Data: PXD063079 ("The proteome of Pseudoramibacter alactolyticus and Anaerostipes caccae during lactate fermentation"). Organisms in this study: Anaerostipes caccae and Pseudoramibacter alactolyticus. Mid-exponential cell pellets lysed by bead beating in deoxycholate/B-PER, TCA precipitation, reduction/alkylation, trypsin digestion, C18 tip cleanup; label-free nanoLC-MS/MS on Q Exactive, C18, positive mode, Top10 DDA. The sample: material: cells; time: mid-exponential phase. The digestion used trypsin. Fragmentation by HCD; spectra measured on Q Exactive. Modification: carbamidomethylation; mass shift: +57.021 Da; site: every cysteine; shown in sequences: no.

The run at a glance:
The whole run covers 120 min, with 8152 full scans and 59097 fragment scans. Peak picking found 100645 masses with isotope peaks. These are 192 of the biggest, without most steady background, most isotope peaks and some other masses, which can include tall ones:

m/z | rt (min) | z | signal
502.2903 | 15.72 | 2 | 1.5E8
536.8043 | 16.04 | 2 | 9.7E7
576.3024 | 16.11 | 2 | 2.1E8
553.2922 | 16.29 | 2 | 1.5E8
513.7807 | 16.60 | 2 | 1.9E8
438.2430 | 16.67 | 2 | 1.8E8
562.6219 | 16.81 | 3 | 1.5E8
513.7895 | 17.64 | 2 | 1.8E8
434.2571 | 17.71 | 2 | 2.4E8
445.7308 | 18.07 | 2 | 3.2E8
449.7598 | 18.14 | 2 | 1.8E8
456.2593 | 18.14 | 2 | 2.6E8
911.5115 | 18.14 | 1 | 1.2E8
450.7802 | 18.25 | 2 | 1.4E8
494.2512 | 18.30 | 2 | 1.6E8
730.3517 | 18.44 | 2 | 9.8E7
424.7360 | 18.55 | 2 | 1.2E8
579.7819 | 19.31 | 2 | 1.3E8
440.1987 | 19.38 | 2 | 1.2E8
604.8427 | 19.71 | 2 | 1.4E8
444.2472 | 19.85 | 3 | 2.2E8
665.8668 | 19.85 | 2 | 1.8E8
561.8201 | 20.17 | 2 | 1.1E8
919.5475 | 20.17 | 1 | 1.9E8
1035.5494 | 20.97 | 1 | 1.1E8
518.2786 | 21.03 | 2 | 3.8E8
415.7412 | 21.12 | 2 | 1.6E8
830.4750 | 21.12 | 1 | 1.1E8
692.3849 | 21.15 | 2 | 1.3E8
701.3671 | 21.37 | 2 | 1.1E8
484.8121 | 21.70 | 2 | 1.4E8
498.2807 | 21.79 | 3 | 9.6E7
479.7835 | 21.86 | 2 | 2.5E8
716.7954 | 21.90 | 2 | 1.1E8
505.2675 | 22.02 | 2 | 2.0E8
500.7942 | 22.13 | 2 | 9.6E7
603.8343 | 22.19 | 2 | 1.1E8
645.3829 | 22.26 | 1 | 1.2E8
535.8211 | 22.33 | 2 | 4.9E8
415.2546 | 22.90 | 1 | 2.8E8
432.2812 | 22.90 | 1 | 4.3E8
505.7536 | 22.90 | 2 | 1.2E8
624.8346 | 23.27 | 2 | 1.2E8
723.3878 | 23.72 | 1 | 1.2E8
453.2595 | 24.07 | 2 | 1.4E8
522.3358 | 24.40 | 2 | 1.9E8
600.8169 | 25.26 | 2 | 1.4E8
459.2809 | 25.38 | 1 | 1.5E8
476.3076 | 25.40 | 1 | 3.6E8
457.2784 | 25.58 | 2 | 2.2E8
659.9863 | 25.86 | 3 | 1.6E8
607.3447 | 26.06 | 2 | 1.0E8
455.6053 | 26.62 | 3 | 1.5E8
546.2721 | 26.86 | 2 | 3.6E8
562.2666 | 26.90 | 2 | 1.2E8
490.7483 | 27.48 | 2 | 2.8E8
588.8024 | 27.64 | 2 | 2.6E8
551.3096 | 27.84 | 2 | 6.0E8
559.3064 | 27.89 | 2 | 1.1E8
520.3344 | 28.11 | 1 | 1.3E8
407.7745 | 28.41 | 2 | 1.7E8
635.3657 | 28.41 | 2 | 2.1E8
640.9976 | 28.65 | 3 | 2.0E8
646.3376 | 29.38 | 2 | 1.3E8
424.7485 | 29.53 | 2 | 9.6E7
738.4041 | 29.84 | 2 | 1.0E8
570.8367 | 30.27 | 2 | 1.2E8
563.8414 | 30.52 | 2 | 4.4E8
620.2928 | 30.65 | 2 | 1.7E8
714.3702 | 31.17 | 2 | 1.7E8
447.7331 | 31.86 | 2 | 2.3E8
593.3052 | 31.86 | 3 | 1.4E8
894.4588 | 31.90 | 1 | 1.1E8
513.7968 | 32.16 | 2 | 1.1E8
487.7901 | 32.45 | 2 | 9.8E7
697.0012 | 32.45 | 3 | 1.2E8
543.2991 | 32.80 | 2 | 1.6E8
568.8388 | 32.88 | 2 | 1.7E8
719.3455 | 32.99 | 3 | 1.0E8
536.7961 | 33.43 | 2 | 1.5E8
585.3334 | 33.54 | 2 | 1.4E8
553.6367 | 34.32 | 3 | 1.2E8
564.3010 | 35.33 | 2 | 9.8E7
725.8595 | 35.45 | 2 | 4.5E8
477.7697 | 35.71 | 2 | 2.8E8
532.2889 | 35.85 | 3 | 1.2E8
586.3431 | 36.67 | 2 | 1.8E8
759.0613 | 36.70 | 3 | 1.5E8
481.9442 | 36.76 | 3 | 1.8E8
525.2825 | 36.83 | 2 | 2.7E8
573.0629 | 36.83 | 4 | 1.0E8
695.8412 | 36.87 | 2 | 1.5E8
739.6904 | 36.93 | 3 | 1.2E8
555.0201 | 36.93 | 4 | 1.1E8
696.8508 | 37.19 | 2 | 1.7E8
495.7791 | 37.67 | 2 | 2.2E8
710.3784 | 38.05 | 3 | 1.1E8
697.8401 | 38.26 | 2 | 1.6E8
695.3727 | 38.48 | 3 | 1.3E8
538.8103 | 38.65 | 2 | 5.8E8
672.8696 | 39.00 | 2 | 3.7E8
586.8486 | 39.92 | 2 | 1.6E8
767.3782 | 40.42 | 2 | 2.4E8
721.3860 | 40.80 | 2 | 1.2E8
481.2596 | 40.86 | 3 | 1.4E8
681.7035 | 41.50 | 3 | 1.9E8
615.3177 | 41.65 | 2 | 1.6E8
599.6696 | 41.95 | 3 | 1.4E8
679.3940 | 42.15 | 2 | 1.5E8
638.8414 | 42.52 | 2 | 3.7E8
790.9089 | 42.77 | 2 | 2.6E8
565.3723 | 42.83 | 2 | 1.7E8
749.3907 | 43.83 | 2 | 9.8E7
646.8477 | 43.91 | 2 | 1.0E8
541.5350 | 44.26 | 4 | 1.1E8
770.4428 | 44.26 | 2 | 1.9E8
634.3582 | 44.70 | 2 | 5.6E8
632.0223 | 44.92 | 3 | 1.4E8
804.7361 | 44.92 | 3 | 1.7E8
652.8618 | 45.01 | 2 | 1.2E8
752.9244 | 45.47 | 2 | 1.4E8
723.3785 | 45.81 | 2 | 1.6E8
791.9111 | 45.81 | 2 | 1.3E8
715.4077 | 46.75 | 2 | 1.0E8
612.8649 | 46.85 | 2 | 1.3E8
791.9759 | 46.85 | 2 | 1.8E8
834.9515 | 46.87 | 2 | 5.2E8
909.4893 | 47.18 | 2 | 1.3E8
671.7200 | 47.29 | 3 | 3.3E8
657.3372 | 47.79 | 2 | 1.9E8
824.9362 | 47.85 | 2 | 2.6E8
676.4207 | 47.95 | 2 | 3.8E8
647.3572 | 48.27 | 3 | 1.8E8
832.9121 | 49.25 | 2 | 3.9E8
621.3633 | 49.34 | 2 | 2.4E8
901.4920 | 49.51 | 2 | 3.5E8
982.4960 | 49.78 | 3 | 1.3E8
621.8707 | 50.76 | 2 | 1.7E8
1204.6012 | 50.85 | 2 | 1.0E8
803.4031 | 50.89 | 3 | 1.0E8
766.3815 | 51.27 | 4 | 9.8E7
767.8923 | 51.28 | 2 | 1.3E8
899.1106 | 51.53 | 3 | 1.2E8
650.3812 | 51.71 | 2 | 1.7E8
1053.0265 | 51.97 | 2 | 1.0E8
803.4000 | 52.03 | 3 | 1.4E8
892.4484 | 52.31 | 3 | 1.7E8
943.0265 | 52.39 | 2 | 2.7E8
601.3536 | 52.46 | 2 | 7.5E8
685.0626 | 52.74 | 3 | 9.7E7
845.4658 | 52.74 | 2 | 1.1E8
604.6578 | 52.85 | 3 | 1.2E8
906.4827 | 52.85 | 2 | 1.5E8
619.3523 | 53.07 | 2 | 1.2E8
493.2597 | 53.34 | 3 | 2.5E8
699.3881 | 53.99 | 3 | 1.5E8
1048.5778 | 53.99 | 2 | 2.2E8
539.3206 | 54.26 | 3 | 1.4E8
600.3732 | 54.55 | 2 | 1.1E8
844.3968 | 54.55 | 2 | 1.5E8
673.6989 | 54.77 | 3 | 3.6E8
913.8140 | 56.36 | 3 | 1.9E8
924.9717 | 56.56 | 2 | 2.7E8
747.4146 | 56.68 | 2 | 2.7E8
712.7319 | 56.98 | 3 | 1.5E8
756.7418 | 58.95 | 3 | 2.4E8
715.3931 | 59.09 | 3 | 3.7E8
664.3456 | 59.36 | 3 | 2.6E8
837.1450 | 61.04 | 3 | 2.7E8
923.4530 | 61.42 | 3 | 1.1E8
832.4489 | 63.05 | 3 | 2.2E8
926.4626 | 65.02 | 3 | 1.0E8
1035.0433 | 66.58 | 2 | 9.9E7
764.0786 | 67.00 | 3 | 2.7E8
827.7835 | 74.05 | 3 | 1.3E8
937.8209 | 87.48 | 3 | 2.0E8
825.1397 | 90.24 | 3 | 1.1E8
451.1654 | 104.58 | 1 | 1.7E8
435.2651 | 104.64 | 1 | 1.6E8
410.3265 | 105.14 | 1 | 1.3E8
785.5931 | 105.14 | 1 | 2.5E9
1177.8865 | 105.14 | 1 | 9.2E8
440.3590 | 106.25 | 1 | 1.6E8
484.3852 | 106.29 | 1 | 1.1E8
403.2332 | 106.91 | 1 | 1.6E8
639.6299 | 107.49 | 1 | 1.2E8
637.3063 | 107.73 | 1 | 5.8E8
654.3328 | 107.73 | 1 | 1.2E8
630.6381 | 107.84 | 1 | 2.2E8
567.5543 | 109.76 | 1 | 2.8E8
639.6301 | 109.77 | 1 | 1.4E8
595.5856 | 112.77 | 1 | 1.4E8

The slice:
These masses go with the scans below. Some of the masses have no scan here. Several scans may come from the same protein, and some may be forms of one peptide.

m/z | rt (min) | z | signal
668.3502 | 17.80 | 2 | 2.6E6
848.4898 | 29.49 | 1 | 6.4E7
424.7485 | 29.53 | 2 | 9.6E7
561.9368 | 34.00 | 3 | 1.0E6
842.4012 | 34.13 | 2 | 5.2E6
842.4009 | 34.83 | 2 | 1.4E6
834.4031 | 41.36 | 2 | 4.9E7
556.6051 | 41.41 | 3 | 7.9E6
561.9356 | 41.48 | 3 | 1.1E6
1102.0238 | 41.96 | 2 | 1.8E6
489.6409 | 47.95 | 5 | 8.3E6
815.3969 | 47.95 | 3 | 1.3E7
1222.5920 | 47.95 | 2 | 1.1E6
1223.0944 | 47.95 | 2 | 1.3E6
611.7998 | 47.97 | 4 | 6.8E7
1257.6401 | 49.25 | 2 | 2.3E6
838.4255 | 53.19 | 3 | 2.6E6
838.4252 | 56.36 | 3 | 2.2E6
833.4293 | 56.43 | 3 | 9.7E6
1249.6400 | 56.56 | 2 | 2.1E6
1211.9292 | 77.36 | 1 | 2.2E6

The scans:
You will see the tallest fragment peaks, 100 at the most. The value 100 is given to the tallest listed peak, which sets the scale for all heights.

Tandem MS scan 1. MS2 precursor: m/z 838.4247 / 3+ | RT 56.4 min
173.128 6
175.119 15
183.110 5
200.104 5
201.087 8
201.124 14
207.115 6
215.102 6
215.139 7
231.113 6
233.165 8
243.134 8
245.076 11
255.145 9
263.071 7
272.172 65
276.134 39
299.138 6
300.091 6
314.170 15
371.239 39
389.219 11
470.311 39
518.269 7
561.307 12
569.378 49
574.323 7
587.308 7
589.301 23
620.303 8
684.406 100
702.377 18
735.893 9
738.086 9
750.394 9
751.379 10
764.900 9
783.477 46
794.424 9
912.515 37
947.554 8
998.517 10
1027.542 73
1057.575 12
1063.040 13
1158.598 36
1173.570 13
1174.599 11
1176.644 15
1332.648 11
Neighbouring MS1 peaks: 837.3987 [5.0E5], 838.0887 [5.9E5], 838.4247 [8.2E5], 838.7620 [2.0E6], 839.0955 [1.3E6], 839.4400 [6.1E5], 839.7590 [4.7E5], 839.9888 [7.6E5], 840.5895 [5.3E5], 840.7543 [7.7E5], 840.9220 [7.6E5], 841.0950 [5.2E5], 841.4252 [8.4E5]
Matched peaks: 175.119 y1; 272.172 y2; 371.239 y3; 470.311 y4; 569.378 y5; 684.406 y6; 783.477 y7; 912.515 y8; 1027.542 y9; 1174.599 y10; 998.517 y18^2; 1063.040 y19^2; 276.134 b3; 389.219 b4; 518.269 b5; 589.301 b6; 702.377 b7; 1176.644 b12; 255.145 y2-NH3; 1057.575 b11-H2O; 1158.598 b12-H2O; 561.307 a6; 201.087 internal EA; 215.102 internal VD; 215.139 internal LE-CO; 243.134 internal LE; 245.076 internal DE; 263.071 internal M[+15.9949]D; 314.170 internal LEA
Likeliest peptide: GAFLEAIKGSTTYM[+15.9949]DEVDVVVPR
ID confidence: very high
From: Glycolate oxidase, subunit GlcD (ANACAC_01353, B0MCR1, Anaerostipes caccae)

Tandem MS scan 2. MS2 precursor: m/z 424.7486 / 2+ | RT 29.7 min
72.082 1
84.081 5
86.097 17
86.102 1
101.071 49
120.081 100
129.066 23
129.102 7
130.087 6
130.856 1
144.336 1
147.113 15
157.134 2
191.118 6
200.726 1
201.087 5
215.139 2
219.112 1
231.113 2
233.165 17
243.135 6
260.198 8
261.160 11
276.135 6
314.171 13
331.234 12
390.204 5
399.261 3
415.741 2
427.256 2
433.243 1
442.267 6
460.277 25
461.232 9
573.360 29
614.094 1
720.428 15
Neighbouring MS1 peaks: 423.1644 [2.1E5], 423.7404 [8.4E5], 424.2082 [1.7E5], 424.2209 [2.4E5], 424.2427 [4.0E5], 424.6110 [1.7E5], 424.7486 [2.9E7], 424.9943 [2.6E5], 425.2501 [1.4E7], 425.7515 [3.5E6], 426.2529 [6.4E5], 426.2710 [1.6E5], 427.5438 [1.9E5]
Matched peaks: 147.113 y1; 260.198 y2; 331.234 y3; 460.277 y4; 573.360 y5; 720.428 y6; 129.066 b2; 276.135 b3; 129.102 y1-H2O; 130.087 y1-NH3; 442.267 y4-H2O; 101.071 a2; 415.741 parent-H2O^2; 191.118 internal AF-CO; 201.087 internal EA; 215.139 internal LE-CO; 219.112 internal AF; 233.165 internal FL-CO; 243.135 internal LE; 261.160 internal FL; 314.171 internal LEA; 390.204 internal FLE; 427.256 internal LEAI; 84.081 K-NH3 immonium; 86.097 L/I immonium; 120.081 F immonium
Likeliest peptide: GAFLEAIK
ID confidence: very high
From: Glycolate oxidase, subunit GlcD (ANACAC_01353, B0MCR1, Anaerostipes caccae)

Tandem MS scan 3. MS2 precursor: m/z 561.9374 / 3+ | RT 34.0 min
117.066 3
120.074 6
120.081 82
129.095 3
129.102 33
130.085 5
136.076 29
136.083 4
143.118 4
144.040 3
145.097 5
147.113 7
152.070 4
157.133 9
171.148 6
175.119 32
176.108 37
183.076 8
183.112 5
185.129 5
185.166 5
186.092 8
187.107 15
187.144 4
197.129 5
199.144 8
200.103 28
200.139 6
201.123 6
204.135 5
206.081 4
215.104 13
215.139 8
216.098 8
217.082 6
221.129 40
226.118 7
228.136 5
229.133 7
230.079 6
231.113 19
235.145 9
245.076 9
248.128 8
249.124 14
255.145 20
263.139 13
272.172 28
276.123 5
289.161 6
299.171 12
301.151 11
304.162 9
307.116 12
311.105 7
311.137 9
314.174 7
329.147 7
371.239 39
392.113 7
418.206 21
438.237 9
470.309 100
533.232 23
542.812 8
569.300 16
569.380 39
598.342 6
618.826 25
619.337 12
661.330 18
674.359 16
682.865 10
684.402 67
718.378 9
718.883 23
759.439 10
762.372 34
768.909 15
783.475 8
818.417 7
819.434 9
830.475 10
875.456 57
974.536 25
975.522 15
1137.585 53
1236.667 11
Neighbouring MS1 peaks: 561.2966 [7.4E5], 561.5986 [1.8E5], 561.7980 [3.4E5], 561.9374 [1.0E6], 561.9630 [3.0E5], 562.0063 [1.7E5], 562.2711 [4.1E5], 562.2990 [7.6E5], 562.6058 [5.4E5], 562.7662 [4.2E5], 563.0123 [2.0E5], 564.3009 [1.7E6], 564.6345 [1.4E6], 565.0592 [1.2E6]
Against scan 1, this peptide measures about 829.46 Da lighter. The peaks in common include that scan's y1, y2, y3, y4, y5, y6 and y7.
Matched peaks: 175.119 y1; 272.172 y2; 371.239 y3; 470.309 y4; 569.380 y5; 684.402 y6; 783.475 y7; 255.145 y2-NH3; 329.147 b4-H2O; 117.066 a2; 314.174 internal VDV; 392.113 internal M[+15.9949]DE; 136.076 Y immonium
Likeliest peptide: GSTTYM[+15.9949]DEVDVVVPR
ID confidence: very high
From: Glycolate oxidase, subunit GlcD (ANACAC_01353, B0MCR1, Anaerostipes caccae)
Further peaks fit a co-eluting peptide: FTAQVYVLTKDEGGR, 3+, precursor 561.96. Ions: 249.124 b2; 289.161 y3; 418.206 y4; 533.232 y5; 661.330 y6; 762.372 y7; 875.456 y8; 1137.585 y10; 1236.667 y11

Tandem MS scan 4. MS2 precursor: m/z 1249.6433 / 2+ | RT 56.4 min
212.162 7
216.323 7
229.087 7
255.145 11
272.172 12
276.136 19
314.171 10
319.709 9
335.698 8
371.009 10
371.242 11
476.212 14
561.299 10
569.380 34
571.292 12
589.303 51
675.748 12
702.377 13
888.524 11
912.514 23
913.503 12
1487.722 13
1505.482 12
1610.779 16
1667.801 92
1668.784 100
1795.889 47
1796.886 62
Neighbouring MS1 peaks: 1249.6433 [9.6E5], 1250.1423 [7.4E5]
Matched peaks: 272.172 y2; 371.242 y3; 569.380 y5; 912.514 y8; 1610.779 y14; 1667.801 y15; 1795.889 y16; 276.136 b3; 589.303 b6; 702.377 b7; 255.145 y2-NH3; 571.292 b6-H2O; 314.171 internal LEA; 1796.886 y16 isotope
Likeliest peptide: GAFLEAIKGSTTYMDEVDVVVPR via the M+1 peak
ID confidence: high
From: Glycolate oxidase, subunit GlcD (ANACAC_01353, B0MCR1, Anaerostipes caccae)

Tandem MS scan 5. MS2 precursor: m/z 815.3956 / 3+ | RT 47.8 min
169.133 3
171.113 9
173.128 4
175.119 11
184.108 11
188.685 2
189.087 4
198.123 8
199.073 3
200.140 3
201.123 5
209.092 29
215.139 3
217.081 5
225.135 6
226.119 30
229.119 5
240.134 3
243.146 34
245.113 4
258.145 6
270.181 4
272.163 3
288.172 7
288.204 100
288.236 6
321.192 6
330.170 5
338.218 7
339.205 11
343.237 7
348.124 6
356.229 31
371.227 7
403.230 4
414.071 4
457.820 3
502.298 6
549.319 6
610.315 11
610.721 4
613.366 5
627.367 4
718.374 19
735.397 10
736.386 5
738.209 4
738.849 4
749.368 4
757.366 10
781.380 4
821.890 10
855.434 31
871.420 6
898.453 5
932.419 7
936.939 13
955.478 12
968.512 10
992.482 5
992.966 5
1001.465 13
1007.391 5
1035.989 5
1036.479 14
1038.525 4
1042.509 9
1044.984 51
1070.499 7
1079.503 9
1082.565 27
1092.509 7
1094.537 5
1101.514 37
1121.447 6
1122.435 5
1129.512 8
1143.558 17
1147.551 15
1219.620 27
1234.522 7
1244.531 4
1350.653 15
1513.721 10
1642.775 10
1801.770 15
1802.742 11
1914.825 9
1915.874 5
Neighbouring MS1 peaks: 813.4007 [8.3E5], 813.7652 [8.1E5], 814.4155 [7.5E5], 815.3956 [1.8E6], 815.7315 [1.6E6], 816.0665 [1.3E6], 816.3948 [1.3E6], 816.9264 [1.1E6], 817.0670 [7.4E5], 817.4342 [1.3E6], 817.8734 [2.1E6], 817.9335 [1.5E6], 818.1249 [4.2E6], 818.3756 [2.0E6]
Matched peaks: 175.119 y1; 288.204 y2; 403.230 y3; 502.298 y4; 718.374 y6; 855.434 y7; 968.512 y8; 1082.565 y9; 1219.620 y10; 610.315 y10^2; 1350.653 y11; 1513.721 y12; 757.366 y12^2; 1642.775 y13; 821.890 y13^2; 871.420 y14^2; 936.939 y15^2; 1001.465 y16^2; 1044.984 y17^2; 1101.514 y18^2; 243.146 b2; 356.229 b3; 1094.537 b9; 992.966 y16-NH3^2; 1035.989 y17-H2O^2; 1036.479 y17-NH3^2; 1092.509 y18-H2O^2; 225.135 b2-H2O; 226.119 b2-NH3; 338.218 b3-H2O; 339.205 b3-NH3; 1070.499 b18-NH3^2; 173.128 internal IS-CO; 189.087 internal SE-CO; 199.073 internal SE-H2O; 201.123 internal IS; 217.081 internal SE; 229.119 internal VE; 348.124 internal SEM
Likeliest peptide: NKISEMVEYMHNLHSEVDIR
ID confidence: very high
From: Glycolate oxidase, subunit GlcD (ANACAC_01353, B0MCR1, Anaerostipes caccae)

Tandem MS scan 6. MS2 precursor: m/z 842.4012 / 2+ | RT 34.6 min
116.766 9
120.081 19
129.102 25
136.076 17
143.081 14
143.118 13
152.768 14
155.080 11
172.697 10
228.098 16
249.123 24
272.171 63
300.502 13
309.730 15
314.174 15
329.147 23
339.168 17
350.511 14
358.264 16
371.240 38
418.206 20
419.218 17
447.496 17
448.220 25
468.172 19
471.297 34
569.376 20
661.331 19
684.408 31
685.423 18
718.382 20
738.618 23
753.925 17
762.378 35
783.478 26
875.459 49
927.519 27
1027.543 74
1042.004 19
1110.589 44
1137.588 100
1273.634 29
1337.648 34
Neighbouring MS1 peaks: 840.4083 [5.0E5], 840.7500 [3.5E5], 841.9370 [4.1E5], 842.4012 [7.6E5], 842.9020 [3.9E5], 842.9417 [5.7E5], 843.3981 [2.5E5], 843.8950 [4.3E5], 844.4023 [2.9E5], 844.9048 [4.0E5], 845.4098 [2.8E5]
Same neutral mass as scan 3, at another charge. Shared peaks include scan 3's y2, y3, y5, y6 and y7.
Matched peaks: 272.171 y2; 371.240 y3; 569.376 y5; 684.408 y6; 783.478 y7; 1027.543 y9; 1337.648 y11; 228.098 b3-H2O; 329.147 b4-H2O; 314.174 internal VDV; 136.076 Y immonium
Likeliest peptide: GSTTYM[+15.9949]DEVDVVVPR
ID confidence: very high
From: Glycolate oxidase, subunit GlcD (ANACAC_01353, B0MCR1, Anaerostipes caccae)

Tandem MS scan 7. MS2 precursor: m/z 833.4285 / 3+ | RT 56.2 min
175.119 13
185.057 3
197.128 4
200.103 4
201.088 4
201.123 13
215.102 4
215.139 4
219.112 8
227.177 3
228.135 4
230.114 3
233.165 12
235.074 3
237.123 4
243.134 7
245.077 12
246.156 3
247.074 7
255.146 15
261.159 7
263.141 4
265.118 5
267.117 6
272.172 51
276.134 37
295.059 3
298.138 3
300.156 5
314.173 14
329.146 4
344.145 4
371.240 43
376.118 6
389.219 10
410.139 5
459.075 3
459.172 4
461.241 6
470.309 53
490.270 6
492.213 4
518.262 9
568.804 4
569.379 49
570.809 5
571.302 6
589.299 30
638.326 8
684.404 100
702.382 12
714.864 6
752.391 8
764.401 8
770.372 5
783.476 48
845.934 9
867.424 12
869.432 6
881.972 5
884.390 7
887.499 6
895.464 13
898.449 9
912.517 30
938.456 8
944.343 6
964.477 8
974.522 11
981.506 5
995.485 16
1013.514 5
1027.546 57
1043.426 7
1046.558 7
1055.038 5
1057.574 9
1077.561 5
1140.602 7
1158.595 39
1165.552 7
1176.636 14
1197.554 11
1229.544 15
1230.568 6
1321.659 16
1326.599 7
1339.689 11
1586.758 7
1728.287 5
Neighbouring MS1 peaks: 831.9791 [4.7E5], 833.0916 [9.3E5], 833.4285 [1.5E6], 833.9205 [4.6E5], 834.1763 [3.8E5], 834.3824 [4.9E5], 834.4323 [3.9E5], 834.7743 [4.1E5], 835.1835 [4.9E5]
Matched peaks: 175.119 y1; 272.172 y2; 371.240 y3; 470.309 y4; 569.379 y5; 684.404 y6; 783.476 y7; 912.517 y8; 1027.546 y9; 1321.659 y11; 898.449 y16^2; 1055.038 y19^2; 276.134 b3; 389.219 b4; 518.262 b5; 589.299 b6; 702.382 b7; 887.499 b9; 974.522 b10; 1176.636 b12; 1339.689 b13; 255.146 y2-NH3; 981.506 y18-H2O^2; 1057.574 b11-H2O; 490.270 a5; 197.128 internal VP; 201.088 internal EA; 215.102 internal VD; 215.139 internal LE-CO; 219.112 internal AF; 233.165 internal FL-CO; 237.123 internal TY-CO; 243.134 internal LE; 245.077 internal DE; 247.074 internal MD; 261.159 internal FL; 265.118 internal TY; 314.173 internal LEA; 344.145 internal DEV; 376.118 internal MDE; 410.139 internal YMD; 459.172 internal DEVD; 461.241 internal AFLE
Likeliest peptide: GAFLEAIKGSTTYMDEVDVVVPR via the M+1 peak
ID confidence: very high
From: Glycolate oxidase, subunit GlcD (ANACAC_01353, B0MCR1, Anaerostipes caccae)

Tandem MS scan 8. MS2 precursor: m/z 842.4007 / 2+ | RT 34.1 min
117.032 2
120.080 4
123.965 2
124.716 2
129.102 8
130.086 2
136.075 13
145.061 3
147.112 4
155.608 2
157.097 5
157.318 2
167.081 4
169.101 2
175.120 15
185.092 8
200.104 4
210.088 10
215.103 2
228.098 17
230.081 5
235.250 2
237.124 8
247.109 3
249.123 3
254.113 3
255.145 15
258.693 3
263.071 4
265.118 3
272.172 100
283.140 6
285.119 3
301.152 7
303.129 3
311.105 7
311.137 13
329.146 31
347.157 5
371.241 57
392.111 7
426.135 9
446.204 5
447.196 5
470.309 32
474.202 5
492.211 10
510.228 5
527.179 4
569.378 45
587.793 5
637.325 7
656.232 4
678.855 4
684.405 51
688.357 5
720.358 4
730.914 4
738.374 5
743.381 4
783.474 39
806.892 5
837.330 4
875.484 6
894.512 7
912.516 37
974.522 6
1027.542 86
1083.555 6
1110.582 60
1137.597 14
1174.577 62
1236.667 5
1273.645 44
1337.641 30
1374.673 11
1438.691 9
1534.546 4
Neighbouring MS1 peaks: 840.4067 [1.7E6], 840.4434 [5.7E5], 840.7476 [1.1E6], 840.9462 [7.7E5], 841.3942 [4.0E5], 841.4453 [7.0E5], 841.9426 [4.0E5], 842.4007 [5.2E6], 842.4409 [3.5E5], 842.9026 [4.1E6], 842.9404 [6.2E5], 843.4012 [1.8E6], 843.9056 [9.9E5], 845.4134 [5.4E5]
Same precursor as scan 6 and at about the same time. Shared peaks include scan 6's y2, y3, y5, y6, y7, y9 and y11.
Matched peaks: 175.120 y1; 272.172 y2; 371.241 y3; 470.309 y4; 569.378 y5; 684.405 y6; 783.474 y7; 912.516 y8; 1027.542 y9; 1174.577 y10; 587.793 y10^2; 1337.641 y11; 1438.691 y12; 145.061 b2; 347.157 b4; 255.145 y2-NH3; 894.512 y8-H2O; 1110.582 y10-CH4SO; 1273.645 y11-CH4SO; 228.098 b3-H2O; 329.146 b4-H2O; 492.211 b5-H2O; 837.330 b8-CH4SO; 215.103 internal VD; 237.124 internal TY-CO; 247.109 internal TY-H2O; 263.071 internal M[+15.9949]D; 265.118 internal TY; 311.105 internal YM[+15.9949]; 392.111 internal M[+15.9949]DE; 426.135 internal YM[+15.9949]D; 527.179 internal TYM[+15.9949]D; 136.075 Y immonium
Likeliest peptide: GSTTYM[+15.9949]DEVDVVVPR
ID confidence: very high
From: Glycolate oxidase, subunit GlcD (ANACAC_01353, B0MCR1, Anaerostipes caccae)

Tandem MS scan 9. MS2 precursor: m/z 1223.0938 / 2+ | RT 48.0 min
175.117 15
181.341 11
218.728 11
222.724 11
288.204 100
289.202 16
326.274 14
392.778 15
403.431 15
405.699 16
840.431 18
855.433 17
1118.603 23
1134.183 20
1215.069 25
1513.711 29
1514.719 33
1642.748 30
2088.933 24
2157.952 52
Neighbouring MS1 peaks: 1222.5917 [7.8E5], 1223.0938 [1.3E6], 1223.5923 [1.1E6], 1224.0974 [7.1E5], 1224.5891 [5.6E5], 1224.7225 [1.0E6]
Matched peaks: 175.117 y1; 288.204 y2; 855.433 y7; 1513.711 y12; 1642.748 y13; 2088.933 y17; 1514.719 y12 isotope
Likeliest peptide: NKISEMVEYMHNLHSEVDIR via the M+1 peak
ID confidence: high
From: Glycolate oxidase, subunit GlcD (ANACAC_01353, B0MCR1, Anaerostipes caccae)

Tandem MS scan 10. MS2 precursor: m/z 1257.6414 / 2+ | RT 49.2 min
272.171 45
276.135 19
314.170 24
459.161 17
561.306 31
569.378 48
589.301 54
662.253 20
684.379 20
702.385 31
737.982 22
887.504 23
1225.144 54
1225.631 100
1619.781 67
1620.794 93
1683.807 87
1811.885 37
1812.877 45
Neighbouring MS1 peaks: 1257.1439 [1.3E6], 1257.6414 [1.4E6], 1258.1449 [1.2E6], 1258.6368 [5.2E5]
Matched peaks: 272.171 y2; 569.378 y5; 1683.807 y15; 1811.885 y16; 276.135 b3; 589.301 b6; 702.385 b7; 887.504 b9; 684.379 b7-H2O; 561.306 a6; 1225.144 parent-CH4SO^2; 314.170 internal LEA; 1812.877 y16 isotope
Likeliest peptide: GAFLEAIKGSTTYM[+15.9949]DEVDVVVPR via the M+1 peak
ID confidence: high
From: Glycolate oxidase, subunit GlcD (ANACAC_01353, B0MCR1, Anaerostipes caccae)

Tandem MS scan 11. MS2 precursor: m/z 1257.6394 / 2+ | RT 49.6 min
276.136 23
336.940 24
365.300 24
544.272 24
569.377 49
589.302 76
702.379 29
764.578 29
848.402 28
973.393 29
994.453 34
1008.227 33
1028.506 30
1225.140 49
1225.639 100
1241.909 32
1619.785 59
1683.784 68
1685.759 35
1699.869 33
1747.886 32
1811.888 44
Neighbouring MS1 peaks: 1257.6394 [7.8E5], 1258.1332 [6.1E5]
Matched peaks: 569.377 y5; 1683.784 y15; 1811.888 y16; 276.136 b3; 589.302 b6; 702.379 b7; 1619.785 y15-CH4SO; 1747.886 y16-CH4SO; 1225.140 parent-CH4SO^2; 1225.639 parent-CH4SO^2 isotope
Likeliest peptide: GAFLEAIKGSTTYM[+15.9949]DEVDVVVPR via the M+1 peak
ID confidence: low
From: Glycolate oxidase, subunit GlcD (ANACAC_01353, B0MCR1, Anaerostipes caccae), if the peptide is right

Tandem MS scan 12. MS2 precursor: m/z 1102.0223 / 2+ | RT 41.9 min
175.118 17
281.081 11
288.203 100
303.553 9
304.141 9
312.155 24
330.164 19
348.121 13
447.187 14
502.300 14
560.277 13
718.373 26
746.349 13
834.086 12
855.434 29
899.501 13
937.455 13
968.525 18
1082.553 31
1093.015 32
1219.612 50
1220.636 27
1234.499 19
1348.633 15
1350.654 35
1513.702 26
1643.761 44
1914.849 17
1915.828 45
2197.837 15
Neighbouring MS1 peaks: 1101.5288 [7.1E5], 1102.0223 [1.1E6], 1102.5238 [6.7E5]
Matched peaks: 175.118 y1; 288.203 y2; 502.300 y4; 718.373 y6; 855.434 y7; 968.525 y8; 1082.553 y9; 1219.612 y10; 1350.654 y11; 1513.702 y12; 330.164 b3; 560.277 b5; 1234.499 b10; 1914.849 b16; 312.155 b3-H2O; 1093.015 parent-NH3^2; 348.121 internal SEM; 447.187 internal SEMV
Likeliest peptide: ISEMVEYMHNLHSEVDIR via the M+1 peak
ID confidence: very high
From: Glycolate oxidase, subunit GlcD (ANACAC_01353, B0MCR1, Anaerostipes caccae)

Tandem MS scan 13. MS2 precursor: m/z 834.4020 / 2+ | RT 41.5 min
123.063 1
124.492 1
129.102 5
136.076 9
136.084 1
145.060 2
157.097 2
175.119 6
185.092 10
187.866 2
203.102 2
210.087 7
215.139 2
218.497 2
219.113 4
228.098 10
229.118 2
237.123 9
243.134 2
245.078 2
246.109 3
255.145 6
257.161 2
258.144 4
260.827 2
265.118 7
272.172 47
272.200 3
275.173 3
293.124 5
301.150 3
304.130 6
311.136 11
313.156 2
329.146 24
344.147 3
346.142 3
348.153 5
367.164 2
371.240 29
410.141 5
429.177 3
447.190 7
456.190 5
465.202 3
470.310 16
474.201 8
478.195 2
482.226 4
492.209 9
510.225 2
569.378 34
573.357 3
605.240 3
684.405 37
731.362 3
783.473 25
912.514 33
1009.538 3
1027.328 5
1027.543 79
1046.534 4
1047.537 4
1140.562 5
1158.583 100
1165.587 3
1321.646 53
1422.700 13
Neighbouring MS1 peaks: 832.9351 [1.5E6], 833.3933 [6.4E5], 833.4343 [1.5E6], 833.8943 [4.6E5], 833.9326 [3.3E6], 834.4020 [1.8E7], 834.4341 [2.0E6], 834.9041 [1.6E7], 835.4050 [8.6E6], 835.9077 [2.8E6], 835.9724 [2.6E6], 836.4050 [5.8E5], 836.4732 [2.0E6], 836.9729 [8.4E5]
Compared with scan 8, this peptide measures about 16.00 Da lighter. Recurring here: scan 8's y2, y3, y4, y5, y6, y7, y8 and y9. Moved by the same mass: that scan's y10 to 1158.583, y11 to 1321.646, y12 to 1422.700.
Matched peaks: 175.119 y1; 272.172 y2; 371.240 y3; 470.310 y4; 569.378 y5; 684.405 y6; 783.473 y7; 912.514 y8; 1027.543 y9; 1158.583 y10; 1321.646 y11; 1422.700 y12; 145.060 b2; 246.109 b3; 510.225 b5; 255.145 y2-NH3; 1009.538 y9-H2O; 1140.562 y10-H2O; 228.098 b3-H2O; 329.146 b4-H2O; 492.209 b5-H2O; 482.226 a5; 185.092 internal TT-H2O; 203.102 internal TT; 229.118 internal EV; 237.123 internal TY-CO; 245.078 internal DE; 265.118 internal TY; 344.147 internal DEV; 410.141 internal YMD; 136.076 Y immonium
Likeliest peptide: GSTTYMDEVDVVVPR
ID confidence: very high
From: Glycolate oxidase, subunit GlcD (ANACAC_01353, B0MCR1, Anaerostipes caccae)

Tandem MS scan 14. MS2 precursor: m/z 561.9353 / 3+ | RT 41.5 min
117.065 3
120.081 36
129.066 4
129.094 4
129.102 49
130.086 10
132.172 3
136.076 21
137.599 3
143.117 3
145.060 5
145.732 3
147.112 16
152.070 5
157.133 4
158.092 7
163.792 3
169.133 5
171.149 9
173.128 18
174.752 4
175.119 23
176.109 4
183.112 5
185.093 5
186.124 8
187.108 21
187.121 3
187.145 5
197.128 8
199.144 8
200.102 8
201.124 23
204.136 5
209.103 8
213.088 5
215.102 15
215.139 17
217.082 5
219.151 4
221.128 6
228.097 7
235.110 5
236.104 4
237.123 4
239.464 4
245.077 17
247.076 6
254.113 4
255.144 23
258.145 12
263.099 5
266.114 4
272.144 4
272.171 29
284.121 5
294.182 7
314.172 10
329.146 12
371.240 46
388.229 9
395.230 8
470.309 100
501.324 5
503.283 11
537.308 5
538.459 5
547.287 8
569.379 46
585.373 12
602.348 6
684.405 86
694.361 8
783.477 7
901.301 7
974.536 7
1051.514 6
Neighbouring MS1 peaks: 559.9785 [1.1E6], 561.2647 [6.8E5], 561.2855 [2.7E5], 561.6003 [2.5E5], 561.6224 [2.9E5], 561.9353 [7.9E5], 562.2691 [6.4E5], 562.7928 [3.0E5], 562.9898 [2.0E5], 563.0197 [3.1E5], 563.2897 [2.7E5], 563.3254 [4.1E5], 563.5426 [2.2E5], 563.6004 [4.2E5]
The same neutral mass as scan 8, in a different charge state, but 7 min later. Shared peaks include scan 8's b2, y1, y2, y3, y4, y5, y6 and y7.
Matched peaks: 175.119 y1; 272.171 y2; 371.240 y3; 186.124 y3^2; 470.309 y4; 569.379 y5; 684.405 y6; 783.477 y7; 145.060 b2; 158.092 y1-NH3; 255.144 y2-NH3; 228.097 b3-H2O; 329.146 b4-H2O; 117.065 a2; 169.133 internal VP-CO; 171.149 internal VV-CO; 187.108 internal VD-CO; 197.128 internal VP; 199.144 internal VV; 215.102 internal VD; 217.082 internal DE-CO; 245.077 internal DE; 314.172 internal VDV; 136.076 Y immonium
Likeliest peptide: GSTTYM[+15.9949]DEVDVVVPR
ID confidence: very high
From: Glycolate oxidase, subunit GlcD (ANACAC_01353, B0MCR1, Anaerostipes caccae)

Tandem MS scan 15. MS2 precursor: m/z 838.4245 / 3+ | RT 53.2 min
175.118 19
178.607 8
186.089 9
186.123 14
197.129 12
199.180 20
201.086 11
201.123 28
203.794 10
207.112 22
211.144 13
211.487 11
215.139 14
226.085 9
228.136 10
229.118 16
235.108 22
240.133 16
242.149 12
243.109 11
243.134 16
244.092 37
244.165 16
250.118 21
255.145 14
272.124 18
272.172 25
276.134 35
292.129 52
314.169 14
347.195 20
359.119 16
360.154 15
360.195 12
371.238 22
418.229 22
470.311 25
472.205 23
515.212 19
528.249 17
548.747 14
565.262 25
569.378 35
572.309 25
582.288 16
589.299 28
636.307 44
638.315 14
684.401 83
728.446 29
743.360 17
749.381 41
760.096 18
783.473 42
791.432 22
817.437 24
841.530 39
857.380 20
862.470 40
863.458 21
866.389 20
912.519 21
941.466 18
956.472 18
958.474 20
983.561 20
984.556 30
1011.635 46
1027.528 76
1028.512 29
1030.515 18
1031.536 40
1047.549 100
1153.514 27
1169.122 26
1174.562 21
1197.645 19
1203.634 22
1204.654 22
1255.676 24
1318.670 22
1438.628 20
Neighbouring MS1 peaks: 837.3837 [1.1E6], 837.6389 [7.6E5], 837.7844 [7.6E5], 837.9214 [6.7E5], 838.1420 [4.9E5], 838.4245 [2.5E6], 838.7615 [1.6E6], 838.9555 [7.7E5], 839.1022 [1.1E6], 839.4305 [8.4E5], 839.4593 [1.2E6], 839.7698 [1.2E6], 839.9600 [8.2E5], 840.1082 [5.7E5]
The same precursor as scan 1, but 3 min earlier. The peaks in common include that scan's y2, y3, y4, y5, y6, y7, y8 and y9.
Matched peaks: 175.118 y1; 272.172 y2; 371.238 y3; 186.123 y3^2; 470.311 y4; 569.378 y5; 684.401 y6; 783.473 y7; 912.519 y8; 1027.528 y9; 1174.562 y10; 276.134 b3; 589.299 b6; 255.145 y2-NH3; 857.380 b16-NH3^2; 314.169 internal LEA
Likeliest peptide: GAFLEAIKGSTTYM[+15.9949]DEVDVVVPR
ID confidence: very high
From: Glycolate oxidase, subunit GlcD (ANACAC_01353, B0MCR1, Anaerostipes caccae)

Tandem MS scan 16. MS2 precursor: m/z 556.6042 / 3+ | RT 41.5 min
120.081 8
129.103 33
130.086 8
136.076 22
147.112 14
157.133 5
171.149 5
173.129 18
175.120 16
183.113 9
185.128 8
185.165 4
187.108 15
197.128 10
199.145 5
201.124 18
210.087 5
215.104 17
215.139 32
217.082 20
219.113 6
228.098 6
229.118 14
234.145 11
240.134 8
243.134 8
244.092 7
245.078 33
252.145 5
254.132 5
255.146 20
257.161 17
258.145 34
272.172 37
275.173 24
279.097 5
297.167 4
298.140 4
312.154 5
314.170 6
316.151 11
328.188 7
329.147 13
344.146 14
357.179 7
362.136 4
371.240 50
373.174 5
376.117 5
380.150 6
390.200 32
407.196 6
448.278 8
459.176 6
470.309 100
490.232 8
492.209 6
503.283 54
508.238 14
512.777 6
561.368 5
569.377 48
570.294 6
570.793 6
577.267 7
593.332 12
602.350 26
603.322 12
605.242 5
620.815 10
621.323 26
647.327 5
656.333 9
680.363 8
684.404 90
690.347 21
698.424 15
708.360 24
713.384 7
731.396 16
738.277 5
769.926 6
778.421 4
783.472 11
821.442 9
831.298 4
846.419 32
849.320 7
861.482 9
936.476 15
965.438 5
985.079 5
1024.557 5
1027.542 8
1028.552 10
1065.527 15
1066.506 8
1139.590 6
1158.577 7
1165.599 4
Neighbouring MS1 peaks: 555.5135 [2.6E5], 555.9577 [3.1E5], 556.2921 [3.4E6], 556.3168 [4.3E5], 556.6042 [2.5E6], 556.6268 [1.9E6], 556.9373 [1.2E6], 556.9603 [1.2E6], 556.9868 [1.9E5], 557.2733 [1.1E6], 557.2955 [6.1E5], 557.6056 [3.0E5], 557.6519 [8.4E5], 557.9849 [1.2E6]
The same neutral mass as scan 13, in a different charge state and at about the same time. Recurring here: scan 13's y2, y3, y4, y5, y6, y7, y9 and y10.
Matched peaks: 175.120 y1; 272.172 y2; 371.240 y3; 470.309 y4; 569.377 y5; 684.404 y6; 783.472 y7; 1027.542 y9; 1158.577 y10; 255.146 y2-NH3; 570.793 y10-H2O^2; 228.098 b3-H2O; 329.147 b4-H2O; 492.209 b5-H2O; 738.277 b7-H2O; 314.170 internal VDV; 344.146 internal DEV; 376.117 internal MDE; 136.076 Y immonium
Likeliest peptide: GSTTYMDEVDVVVPR
ID confidence: very high
From: Glycolate oxidase, subunit GlcD (ANACAC_01353, B0MCR1, Anaerostipes caccae)
Further peaks fit a co-eluting peptide: KYDTISLDEVLDQK, 3+, precursor 556.29. Ions: 147.112 y1; 275.173 y2; 390.200 y3; 407.196 b3; 503.283 y4; 508.238 b4; 602.350 y5; 621.323 b5; 708.360 b6; 731.396 y6; 821.442 b7; 846.419 y7

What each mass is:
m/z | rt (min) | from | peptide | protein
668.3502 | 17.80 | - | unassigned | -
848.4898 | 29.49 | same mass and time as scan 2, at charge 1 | GAFLEAIK | Glycolate oxidase, subunit GlcD (B0MCR1)
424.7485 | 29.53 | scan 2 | GAFLEAIK | Glycolate oxidase, subunit GlcD (B0MCR1)
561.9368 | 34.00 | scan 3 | GSTTYM[+15.9949]DEVDVVVPR | Glycolate oxidase, subunit GlcD (B0MCR1)
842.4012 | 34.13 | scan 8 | GSTTYM[+15.9949]DEVDVVVPR | Glycolate oxidase, subunit GlcD (B0MCR1)
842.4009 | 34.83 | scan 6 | GSTTYM[+15.9949]DEVDVVVPR | Glycolate oxidase, subunit GlcD (B0MCR1)
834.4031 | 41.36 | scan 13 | GSTTYMDEVDVVVPR | Glycolate oxidase, subunit GlcD (B0MCR1)
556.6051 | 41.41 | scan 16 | GSTTYMDEVDVVVPR | Glycolate oxidase, subunit GlcD (B0MCR1)
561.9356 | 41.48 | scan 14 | GSTTYM[+15.9949]DEVDVVVPR | Glycolate oxidase, subunit GlcD (B0MCR1)
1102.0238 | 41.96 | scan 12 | ISEMVEYMHNLHSEVDIR via the M+1 peak | Glycolate oxidase, subunit GlcD (B0MCR1)
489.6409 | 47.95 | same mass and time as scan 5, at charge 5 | NKISEMVEYMHNLHSEVDIR | Glycolate oxidase, subunit GlcD (B0MCR1)
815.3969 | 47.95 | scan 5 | NKISEMVEYMHNLHSEVDIR | Glycolate oxidase, subunit GlcD (B0MCR1)
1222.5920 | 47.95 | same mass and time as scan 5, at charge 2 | NKISEMVEYMHNLHSEVDIR | Glycolate oxidase, subunit GlcD (B0MCR1)
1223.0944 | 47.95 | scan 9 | NKISEMVEYMHNLHSEVDIR via the M+1 peak | Glycolate oxidase, subunit GlcD (B0MCR1)
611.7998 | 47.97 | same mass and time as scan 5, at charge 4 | NKISEMVEYMHNLHSEVDIR | Glycolate oxidase, subunit GlcD (B0MCR1)
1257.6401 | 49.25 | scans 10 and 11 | GAFLEAIKGSTTYM[+15.9949]DEVDVVVPR via the M+1 peak | Glycolate oxidase, subunit GlcD (B0MCR1)
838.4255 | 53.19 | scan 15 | GAFLEAIKGSTTYM[+15.9949]DEVDVVVPR | Glycolate oxidase, subunit GlcD (B0MCR1)
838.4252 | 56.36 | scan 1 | GAFLEAIKGSTTYM[+15.9949]DEVDVVVPR | Glycolate oxidase, subunit GlcD (B0MCR1)
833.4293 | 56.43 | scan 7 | GAFLEAIKGSTTYMDEVDVVVPR via the M+1 peak | Glycolate oxidase, subunit GlcD (B0MCR1)
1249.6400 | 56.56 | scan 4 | GAFLEAIKGSTTYMDEVDVVVPR via the M+1 peak | Glycolate oxidase, subunit GlcD (B0MCR1)
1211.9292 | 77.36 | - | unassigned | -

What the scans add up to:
- Scans 1, 2, 3, 4, 5, 6, 7, 8, 9, 10, 12, 13, 14, 15 and 16: 5 peptides of Glycolate oxidase, subunit GlcD (ANACAC_01353, B0MCR1, Anaerostipes caccae). These scans cover residues 330-372 of its 467 residues. Scan 11 may belong here too.